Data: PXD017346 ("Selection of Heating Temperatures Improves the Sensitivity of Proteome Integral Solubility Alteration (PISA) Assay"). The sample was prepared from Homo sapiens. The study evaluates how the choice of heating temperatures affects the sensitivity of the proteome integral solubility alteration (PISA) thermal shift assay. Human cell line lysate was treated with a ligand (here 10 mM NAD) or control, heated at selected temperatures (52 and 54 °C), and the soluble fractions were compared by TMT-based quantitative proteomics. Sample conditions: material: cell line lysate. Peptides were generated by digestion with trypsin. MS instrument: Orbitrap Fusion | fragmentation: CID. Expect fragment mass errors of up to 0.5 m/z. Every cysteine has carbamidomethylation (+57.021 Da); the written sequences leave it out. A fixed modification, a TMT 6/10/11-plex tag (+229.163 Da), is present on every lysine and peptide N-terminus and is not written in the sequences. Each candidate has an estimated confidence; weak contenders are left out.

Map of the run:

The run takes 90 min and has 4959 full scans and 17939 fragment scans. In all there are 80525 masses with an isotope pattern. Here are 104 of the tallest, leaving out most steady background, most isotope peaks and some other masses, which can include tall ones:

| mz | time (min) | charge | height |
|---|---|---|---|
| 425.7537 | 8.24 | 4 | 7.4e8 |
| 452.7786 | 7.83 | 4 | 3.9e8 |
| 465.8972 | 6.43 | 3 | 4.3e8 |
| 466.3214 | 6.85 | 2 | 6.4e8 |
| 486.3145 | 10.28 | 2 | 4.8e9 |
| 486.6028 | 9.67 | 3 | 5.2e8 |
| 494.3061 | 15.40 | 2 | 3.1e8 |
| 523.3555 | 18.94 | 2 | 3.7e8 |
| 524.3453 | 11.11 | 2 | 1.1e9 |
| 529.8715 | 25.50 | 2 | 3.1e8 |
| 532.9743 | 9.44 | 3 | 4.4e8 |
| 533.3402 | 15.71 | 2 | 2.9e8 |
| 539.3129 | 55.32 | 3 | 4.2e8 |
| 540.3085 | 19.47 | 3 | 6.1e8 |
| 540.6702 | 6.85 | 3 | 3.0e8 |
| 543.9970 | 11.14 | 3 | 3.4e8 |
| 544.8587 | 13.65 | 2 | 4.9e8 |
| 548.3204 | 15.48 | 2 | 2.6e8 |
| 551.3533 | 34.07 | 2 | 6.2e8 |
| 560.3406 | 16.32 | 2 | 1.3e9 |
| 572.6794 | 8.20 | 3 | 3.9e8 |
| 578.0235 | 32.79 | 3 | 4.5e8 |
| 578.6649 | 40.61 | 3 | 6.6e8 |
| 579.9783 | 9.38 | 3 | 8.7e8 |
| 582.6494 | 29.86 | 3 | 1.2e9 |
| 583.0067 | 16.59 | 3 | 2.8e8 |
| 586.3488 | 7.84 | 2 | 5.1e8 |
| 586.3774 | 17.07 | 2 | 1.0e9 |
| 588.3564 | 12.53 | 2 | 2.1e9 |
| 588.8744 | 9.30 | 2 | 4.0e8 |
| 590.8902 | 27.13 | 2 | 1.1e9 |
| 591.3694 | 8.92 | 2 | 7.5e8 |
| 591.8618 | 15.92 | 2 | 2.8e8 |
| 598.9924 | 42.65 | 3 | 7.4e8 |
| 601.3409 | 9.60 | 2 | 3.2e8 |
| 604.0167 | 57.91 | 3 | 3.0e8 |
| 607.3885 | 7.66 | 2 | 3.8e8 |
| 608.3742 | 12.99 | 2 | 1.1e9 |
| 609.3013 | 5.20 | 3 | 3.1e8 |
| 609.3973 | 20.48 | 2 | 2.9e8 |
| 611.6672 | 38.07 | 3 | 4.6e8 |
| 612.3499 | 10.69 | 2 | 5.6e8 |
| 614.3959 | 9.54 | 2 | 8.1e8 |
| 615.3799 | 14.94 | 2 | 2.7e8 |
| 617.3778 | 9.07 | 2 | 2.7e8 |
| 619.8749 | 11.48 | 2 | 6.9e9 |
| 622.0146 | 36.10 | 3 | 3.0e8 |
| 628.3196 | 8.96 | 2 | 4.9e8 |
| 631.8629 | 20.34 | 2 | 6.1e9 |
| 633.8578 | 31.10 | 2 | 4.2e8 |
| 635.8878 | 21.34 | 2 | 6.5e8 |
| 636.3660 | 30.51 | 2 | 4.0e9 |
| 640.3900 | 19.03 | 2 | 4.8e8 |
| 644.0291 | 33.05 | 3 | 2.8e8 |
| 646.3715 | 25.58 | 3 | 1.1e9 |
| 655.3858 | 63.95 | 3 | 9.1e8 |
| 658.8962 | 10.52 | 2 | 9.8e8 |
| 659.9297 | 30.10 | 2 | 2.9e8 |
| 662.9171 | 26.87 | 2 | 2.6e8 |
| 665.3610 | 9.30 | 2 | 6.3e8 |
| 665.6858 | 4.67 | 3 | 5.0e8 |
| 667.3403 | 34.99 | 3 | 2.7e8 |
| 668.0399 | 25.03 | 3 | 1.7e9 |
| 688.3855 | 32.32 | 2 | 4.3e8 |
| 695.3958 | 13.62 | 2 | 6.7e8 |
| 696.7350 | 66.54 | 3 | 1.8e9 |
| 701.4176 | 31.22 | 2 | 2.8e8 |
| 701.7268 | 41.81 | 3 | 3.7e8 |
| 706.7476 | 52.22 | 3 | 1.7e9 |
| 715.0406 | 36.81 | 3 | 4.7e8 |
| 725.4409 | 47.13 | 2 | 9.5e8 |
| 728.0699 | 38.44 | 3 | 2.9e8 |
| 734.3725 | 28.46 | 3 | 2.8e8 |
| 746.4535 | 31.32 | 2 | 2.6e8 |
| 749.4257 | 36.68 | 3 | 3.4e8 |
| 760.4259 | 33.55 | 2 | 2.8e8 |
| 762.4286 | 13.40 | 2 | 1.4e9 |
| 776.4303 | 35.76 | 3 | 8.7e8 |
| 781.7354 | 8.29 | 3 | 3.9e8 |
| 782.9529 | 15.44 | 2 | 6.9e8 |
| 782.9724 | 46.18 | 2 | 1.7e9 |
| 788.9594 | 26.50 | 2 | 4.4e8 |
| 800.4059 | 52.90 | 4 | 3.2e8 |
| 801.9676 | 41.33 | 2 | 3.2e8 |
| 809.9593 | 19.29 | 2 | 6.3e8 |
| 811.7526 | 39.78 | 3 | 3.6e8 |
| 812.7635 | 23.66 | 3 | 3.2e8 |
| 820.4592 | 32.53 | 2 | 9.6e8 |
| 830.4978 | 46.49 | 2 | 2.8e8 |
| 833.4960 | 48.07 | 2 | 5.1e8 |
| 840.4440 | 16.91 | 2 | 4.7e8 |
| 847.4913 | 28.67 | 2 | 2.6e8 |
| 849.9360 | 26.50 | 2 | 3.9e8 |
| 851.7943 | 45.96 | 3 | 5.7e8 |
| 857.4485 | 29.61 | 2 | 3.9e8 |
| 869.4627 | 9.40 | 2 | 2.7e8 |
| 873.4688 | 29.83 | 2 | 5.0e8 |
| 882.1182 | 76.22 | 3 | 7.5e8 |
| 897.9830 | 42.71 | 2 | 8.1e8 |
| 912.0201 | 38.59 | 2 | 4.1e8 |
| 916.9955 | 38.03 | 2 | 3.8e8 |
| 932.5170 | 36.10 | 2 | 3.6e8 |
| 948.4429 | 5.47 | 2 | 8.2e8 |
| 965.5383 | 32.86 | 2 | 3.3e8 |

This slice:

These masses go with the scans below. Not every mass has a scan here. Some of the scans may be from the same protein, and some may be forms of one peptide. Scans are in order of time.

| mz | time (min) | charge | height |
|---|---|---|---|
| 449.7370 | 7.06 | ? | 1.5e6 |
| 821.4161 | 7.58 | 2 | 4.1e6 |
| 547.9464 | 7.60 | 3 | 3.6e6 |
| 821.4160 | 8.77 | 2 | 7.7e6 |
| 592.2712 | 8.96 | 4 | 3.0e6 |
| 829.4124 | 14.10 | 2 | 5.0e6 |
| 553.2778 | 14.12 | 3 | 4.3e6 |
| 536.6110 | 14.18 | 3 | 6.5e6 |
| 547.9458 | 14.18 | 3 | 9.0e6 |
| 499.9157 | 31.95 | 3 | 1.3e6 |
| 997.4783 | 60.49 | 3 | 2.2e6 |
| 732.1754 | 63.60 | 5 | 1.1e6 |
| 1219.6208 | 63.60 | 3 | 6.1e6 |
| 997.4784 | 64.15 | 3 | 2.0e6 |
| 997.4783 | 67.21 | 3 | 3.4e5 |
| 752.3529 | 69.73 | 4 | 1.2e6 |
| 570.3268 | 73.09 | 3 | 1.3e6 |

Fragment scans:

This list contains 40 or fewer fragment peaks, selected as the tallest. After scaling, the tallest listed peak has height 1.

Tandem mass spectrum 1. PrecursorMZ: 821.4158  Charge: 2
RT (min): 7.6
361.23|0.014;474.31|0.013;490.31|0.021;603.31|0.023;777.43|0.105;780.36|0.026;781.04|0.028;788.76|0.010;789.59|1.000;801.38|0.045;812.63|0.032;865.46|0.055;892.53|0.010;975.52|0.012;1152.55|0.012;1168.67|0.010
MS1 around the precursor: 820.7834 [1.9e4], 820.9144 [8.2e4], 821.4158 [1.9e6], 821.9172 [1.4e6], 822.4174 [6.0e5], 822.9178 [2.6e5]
Sequence: MIEM(ox)DGTENK (99%)
Source protein: Alpha-enolase (ENO1, P06733)
Peak annotations:
ion	m/z
y5	777.43
b5	865.46
precursor-H2O++	812.63
b3	603.31
y2	490.31
b1	361.23
b2	474.31
b8	1152.55

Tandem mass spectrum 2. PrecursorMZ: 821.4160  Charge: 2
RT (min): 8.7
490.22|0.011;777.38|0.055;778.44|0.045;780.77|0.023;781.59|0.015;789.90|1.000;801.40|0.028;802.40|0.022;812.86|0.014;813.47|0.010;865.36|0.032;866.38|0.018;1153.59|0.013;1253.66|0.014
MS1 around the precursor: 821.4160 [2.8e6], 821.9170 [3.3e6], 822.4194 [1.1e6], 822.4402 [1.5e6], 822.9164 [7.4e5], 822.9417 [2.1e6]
Sequence: M(ox)IEMDGTENK (35%); or MIEM(ox)DGTENK (25%)
Same sequence; the site is what is uncertain.
Source protein: Alpha-enolase (ENO1, P06733), if the peptide is right
Peak annotations, assuming the first:
ion	m/z
y5	777.38
b5	865.36
b5 M+1	866.38

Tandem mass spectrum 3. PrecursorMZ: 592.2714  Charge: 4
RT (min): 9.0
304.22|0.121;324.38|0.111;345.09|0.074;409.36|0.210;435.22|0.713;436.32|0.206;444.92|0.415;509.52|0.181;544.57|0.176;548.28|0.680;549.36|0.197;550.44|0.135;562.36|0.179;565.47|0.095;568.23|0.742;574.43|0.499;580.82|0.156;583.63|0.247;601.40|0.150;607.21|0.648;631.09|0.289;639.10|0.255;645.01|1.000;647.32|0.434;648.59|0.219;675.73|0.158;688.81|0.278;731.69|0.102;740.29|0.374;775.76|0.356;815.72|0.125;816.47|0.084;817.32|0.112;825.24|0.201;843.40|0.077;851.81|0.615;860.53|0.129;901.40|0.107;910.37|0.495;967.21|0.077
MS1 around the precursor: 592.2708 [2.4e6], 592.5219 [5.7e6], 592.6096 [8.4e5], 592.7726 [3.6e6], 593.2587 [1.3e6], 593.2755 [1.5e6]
Sequence: SEQDQAENEGEDSAVLMER (90%)
Source protein: Eukaryotic translation initiation factor 3 subunit C-like protein (EIF3CL, B5ME19) (or a close relative)
Peak annotations:
ion	m/z
y3	435.22
y4	548.28
b3	574.43
b15++	910.37
y5	647.32
y13++	740.29
y14++	775.76
b9++	631.09
b5++	409.36
y3 M+1	436.32
b13++	825.24
y4 M+1	549.36
y12++	675.73
b14++ or a6	860.53
y2	304.22
b5	817.32
y5++	324.38
b4++	345.09

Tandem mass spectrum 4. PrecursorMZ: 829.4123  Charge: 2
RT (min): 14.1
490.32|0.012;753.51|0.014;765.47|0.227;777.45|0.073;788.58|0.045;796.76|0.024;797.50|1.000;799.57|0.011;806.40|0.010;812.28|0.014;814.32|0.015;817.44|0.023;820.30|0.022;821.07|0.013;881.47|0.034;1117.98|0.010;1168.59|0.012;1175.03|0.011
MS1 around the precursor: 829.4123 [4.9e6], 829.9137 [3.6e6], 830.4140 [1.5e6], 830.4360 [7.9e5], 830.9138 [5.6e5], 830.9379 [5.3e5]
Sequence: M(ox)IEM(ox)DGTENK (90%)
Source protein: Alpha-enolase (ENO1, P06733)
Peak annotations:
ion	m/z
y5	777.45
b5	881.47
precursor-H2O++	820.30

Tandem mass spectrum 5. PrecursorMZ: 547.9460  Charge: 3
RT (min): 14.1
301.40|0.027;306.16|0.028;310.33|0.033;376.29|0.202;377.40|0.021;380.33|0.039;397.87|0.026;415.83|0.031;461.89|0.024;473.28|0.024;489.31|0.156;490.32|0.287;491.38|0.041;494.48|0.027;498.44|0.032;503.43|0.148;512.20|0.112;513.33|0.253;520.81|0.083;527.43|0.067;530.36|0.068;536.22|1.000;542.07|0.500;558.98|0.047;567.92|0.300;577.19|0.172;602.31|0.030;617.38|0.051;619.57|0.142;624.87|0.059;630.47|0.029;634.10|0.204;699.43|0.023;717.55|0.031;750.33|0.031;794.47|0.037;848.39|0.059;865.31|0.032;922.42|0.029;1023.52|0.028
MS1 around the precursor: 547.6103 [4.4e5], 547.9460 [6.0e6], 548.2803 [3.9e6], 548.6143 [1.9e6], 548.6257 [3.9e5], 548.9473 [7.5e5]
Sequence: M(ox)IEMDGTENK (60%); or MIEM(ox)DGTENK (40%)
Same sequence; the site is what is uncertain.
Source protein: Alpha-enolase (ENO1, P06733)
Peak annotations, assuming the first:
ion	m/z
precursor-H2O+++	542.07
b8-H2O++ or y8-H2O++	567.92
y2 or b2	490.32
b9++	634.10
y1	376.29
y8++ or b8++	577.19
b7-H2O++ or y7-H2O++	503.43
y3 or b3	619.57
y7++ or b7++	512.20
b5	865.31
b4	750.33
b6	922.42
b6++	461.89

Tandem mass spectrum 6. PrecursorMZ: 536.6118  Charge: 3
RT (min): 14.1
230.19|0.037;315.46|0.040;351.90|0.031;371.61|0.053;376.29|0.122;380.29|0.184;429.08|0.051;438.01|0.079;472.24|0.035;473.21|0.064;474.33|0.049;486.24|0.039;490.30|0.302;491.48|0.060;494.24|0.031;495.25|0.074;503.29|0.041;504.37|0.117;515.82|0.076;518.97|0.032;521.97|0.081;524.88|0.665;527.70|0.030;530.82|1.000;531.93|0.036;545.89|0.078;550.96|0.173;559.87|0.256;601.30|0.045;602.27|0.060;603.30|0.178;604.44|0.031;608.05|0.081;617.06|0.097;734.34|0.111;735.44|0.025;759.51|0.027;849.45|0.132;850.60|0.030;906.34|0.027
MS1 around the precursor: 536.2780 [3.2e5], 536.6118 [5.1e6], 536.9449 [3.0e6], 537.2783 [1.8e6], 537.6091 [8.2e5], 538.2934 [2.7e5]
Sequence: MIEMDGT(-h2o)ENK (75%); or MIEMDGTE(-h2o)NK (10%)
Same sequence; the site is what is uncertain.
Source protein: Alpha-enolase (ENO1, P06733)
Peak annotations, assuming the first:
ion	m/z
precursor-H2O+++	530.82
y2	490.30
b8++	559.87
y5++	380.29
b3	603.30
b8-H2O++	550.96
b5	849.45
y1	376.29
b4	734.34
b9++	617.06
b9-H2O++	608.05
y2 M+1	491.48
y3-H2O	601.30
y7++	503.29
b7-H2O++	486.24
b3 M+1	604.44
y7-H2O++	494.24
y4++	351.90
b5 M+1	850.60
y5	759.51
b6	906.34
b4 M+1	735.44

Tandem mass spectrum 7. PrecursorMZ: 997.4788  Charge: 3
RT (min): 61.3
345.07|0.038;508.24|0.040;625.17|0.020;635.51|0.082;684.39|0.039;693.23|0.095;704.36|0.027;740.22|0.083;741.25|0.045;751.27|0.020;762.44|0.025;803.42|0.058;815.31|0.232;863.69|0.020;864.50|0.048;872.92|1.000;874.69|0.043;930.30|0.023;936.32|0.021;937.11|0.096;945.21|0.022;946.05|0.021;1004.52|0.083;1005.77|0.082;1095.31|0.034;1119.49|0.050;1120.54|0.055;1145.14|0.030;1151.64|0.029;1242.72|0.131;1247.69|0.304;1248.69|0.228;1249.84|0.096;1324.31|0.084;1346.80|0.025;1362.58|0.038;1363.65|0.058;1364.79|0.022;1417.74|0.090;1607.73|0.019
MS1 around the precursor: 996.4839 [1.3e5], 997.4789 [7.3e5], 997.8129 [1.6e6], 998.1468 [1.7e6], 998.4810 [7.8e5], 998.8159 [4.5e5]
Sequence: DYPVVSIEDPFDQDDWGAWQK with a sodium ion in place of a proton (+21.982 Da); the site is not settled (40%)
Source protein: Alpha-enolase (ENO1, P06733), if the peptide is right
Peak annotations:
ion	m/z
b9	1247.69
b9 M+1	1248.69
y6	1004.52
b5	803.42
y7	1119.49
b2	508.24
b1	345.07
y9	1362.58
b4	704.36
y13++	930.30
b14++	936.32

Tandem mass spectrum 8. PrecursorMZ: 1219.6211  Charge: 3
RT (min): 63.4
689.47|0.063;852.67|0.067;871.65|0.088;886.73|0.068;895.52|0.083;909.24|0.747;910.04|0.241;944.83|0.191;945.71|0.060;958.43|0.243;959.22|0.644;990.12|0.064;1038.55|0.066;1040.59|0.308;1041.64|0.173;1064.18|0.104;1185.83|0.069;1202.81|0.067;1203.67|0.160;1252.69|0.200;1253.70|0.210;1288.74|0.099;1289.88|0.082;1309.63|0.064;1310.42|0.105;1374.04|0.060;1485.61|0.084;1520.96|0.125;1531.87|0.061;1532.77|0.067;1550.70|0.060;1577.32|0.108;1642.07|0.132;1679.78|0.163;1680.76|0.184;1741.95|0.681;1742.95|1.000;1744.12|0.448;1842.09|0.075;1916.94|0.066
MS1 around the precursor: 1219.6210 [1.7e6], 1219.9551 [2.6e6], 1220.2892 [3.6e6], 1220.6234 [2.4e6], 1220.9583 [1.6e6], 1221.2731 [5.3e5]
Sequence: YLNEYGAPDAGGLEHVPLGWSYWYALEK (90%)
Source protein: N-acetylglucosamine-6-sulfatase (GNS, P15586)
Peak annotations:
ion	m/z
b15++	909.24
y12	1741.95
b7	1040.59
b16++	958.43
b9	1252.69
b14 M+1	1680.76
b7 M+1	1041.64
b14	1679.78
b22++	1310.42
y8	1288.74
y12++	871.65
b5-NH3	895.52
y8 M+1	1289.88
y5	852.67
b13-H2O	1532.77
y6	1038.55
y4	689.47
y10	1531.87
b13	1550.70

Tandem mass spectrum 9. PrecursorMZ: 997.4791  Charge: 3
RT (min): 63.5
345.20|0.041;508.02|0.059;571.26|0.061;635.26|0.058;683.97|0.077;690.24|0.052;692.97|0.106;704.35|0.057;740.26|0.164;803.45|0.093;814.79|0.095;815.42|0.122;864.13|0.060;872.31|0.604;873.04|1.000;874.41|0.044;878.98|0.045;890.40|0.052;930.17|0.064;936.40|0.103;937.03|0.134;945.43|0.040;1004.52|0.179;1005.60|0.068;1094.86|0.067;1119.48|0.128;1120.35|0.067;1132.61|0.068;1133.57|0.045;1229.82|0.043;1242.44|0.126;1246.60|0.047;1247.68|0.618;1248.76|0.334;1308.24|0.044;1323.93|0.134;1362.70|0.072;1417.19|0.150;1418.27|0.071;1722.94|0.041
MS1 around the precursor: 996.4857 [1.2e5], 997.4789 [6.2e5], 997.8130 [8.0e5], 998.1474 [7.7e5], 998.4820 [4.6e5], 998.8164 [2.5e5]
Sequence: DYPVVSIEDPFDQDDWGAWQK plus a sodium ion in place of a proton (+21.982 Da), site not determined (90%)
Source protein: Alpha-enolase (ENO1, P06733)
Peak annotations:
ion	m/z
y6	1004.52
y20++	1323.93
y7	1119.48
y19++	1242.44
b14++	936.40
b12++	814.79
b5	803.45
b10++	683.97
y9	1362.70
b8	1132.61
y6 M+1	1005.60
y7 M+1	1120.35
y13++	930.17
b9++	635.26
b4	704.35
b6	890.40
b13++	878.98
b8 M+1	1133.57
b20++	1308.24
b1	345.20

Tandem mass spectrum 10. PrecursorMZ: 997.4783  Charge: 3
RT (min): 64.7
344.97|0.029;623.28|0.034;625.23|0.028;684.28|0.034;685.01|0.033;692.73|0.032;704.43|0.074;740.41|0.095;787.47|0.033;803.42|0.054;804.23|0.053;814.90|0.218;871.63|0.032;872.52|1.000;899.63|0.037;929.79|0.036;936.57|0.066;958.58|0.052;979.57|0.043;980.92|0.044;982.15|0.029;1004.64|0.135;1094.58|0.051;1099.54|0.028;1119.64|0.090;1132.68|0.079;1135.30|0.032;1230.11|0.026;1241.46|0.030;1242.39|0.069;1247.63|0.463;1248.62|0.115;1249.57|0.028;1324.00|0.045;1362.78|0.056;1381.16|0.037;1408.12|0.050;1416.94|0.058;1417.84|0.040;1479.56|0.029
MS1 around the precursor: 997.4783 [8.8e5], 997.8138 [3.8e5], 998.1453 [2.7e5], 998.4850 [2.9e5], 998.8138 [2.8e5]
Sequence: DYPVVSIEDPFDQDDWGAWQK plus a sodium ion in place of a proton (+21.982 Da), site not determined (40%)
Source protein: Alpha-enolase (ENO1, P06733), if the peptide is right
Peak annotations:
ion	m/z
b6-H2O	872.52
b12++	814.90
y6	1004.64
y7	1119.64
b8	1132.68
b4	704.43
y19++	1242.39
b14++	936.57
y9	1362.78
b5	803.42
y16++	1094.58

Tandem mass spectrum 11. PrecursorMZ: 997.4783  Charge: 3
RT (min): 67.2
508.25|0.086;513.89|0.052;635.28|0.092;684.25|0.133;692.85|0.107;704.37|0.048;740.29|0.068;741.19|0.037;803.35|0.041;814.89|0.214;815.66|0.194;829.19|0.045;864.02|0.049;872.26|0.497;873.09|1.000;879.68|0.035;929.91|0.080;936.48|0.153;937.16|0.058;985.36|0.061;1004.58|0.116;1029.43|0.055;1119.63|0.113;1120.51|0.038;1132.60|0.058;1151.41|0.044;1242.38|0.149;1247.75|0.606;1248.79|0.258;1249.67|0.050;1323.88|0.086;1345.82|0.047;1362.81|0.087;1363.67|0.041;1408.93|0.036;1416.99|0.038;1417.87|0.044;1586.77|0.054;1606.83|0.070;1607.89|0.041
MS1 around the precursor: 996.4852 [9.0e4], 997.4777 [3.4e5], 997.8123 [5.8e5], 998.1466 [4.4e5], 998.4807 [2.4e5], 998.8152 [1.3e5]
Sequence: DYPVVSIEDPFDQDDWGAWQK with a sodium ion in place of a proton (+21.982 Da) (unlocalised) (40%)
Source protein: Alpha-enolase (ENO1, P06733), if the peptide is right
Peak annotations:
ion	m/z
b9	1247.75
y12++	872.26
b9 M+1	1248.79
y11-H2O++	814.89
b14++	936.48
y19++	1242.38
y6	1004.58
y7	1119.63
y9++	692.85
b2	508.25
y20++	1323.88
y13++	929.91
b12	1606.83
b8	1132.60
b4	704.37
b5	803.35
b12 M+1	1607.89
y7 M+1	1120.51

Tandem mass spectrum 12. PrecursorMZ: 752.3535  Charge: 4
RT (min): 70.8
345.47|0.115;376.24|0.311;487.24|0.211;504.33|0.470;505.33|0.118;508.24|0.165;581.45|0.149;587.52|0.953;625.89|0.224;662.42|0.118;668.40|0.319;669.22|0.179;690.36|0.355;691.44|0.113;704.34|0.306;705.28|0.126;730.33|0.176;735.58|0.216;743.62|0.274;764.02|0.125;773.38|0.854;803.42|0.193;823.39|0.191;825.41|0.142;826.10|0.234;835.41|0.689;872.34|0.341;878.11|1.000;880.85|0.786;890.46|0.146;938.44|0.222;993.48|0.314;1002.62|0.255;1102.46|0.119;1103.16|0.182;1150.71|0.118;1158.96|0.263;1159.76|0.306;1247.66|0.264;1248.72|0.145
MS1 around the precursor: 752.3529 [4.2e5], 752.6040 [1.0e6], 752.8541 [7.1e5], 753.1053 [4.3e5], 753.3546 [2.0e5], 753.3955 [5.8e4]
Relative to scan 9, this peptide measures about 15.97 Da heavier. The peaks in common include scan 9's b4, b5 and b6.
Sequence: DYPVVSIEDPFDQDDWGAWQK with a calcium ion in place of two protons (+37.947 Da) (unlocalised) (90%)
Source protein: Alpha-enolase (ENO1, P06733)
Peak annotations:
ion	m/z
b13-H2O++	878.11
y12++	880.85
y2	504.33
y3	690.36
y1	376.24
b4	704.34
b9	1247.66
b18++	1158.96
y14++	1002.62
y2-NH3	487.24
b5	803.42
b2	508.24
b6	890.46
b9 M+1	1248.72
b4 M+1	705.28
y16++	1102.46
y2 M+1	505.33
y3 M+1	691.44

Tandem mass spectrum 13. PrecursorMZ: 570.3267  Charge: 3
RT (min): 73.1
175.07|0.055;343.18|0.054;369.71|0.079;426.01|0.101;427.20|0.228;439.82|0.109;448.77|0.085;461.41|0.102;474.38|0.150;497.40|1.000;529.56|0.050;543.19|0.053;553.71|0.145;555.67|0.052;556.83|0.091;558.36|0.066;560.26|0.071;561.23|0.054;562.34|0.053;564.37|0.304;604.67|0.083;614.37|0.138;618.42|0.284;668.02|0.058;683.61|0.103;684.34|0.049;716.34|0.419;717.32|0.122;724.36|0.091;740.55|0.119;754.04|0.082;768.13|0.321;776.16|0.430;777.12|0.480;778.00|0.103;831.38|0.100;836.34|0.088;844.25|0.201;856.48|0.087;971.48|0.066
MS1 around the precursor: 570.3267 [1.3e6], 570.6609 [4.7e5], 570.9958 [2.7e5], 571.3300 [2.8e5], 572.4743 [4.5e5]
Sequence: LLSALEDLEVLSR plus a sodium ion in place of a proton (+21.982 Da), site not determined (90%)
Source protein: Mediator of RNA polymerase II transcription subunit 4 (MED4, Q9NPJ6)
Peak annotations:
ion	m/z
b7++	497.40
y6	716.34
b12++	768.13
precursor-H2O+++	564.37
b9++ or y11-H2O++	618.42
y7++	427.20
y4	474.38
b8++	553.71
b4	614.37
y6 M+1	717.32
y12++	683.61
b11++	724.36
y7-NH3	836.34
b6	856.48
b10++	668.02
y1	175.07
b1	343.18
b3	543.19

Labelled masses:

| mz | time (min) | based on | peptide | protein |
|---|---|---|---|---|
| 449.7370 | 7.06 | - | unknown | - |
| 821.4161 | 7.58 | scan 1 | MIEM(ox)DGTENK | ENO1 |
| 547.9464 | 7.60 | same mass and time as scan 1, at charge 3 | MIEM(ox)DGTENK | ENO1 |
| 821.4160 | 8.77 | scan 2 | M(ox)IEMDGTENK (only a guess) | ENO1, if the peptide is right |
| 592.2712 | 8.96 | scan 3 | SEQDQAENEGEDSAVLMER | EIF3CL (or a close relative) |
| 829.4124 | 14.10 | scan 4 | M(ox)IEM(ox)DGTENK | ENO1 |
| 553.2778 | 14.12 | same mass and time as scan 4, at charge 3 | M(ox)IEM(ox)DGTENK | ENO1 |
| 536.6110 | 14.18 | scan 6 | MIEMDGT(-h2o)ENK (site uncertain) | ENO1 |
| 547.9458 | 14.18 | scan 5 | M(ox)IEMDGTENK (site uncertain) | ENO1 |
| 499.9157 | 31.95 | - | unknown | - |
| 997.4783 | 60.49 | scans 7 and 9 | DYPVVSIEDPFDQDDWGAWQK with a sodium ion in place of a proton (+21.982 Da) (unlocalised) | ENO1 |
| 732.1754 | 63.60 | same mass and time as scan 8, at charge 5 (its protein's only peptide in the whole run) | YLNEYGAPDAGGLEHVPLGWSYWYALEK | GNS (rests on one peptide) |
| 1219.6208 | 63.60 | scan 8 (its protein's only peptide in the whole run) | YLNEYGAPDAGGLEHVPLGWSYWYALEK | GNS (rests on one peptide) |
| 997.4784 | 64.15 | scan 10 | DYPVVSIEDPFDQDDWGAWQK + a sodium ion in place of a proton (+21.982 Da) (site open) (only a guess) | ENO1, if the peptide is right |
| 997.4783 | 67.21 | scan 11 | DYPVVSIEDPFDQDDWGAWQK, carrying a sodium ion in place of a proton (+21.982 Da) at an undetermined site (only a guess) | ENO1, if the peptide is right |
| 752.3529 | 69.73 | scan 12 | DYPVVSIEDPFDQDDWGAWQK plus a calcium ion in place of two protons (+37.947 Da), site not determined | ENO1 |
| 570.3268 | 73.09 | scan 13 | LLSALEDLEVLSR, carrying a sodium ion in place of a proton (+21.982 Da) at an undetermined site | MED4 |

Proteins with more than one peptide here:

- Scans 1, 4, 5, 6, 9 and 12: 2 peptides of Alpha-enolase (ENO1, P06733). These scans cover residues 94-103 and 286-306 of its 434 residues. Scans 2, 7, 10 and 11 may belong here too.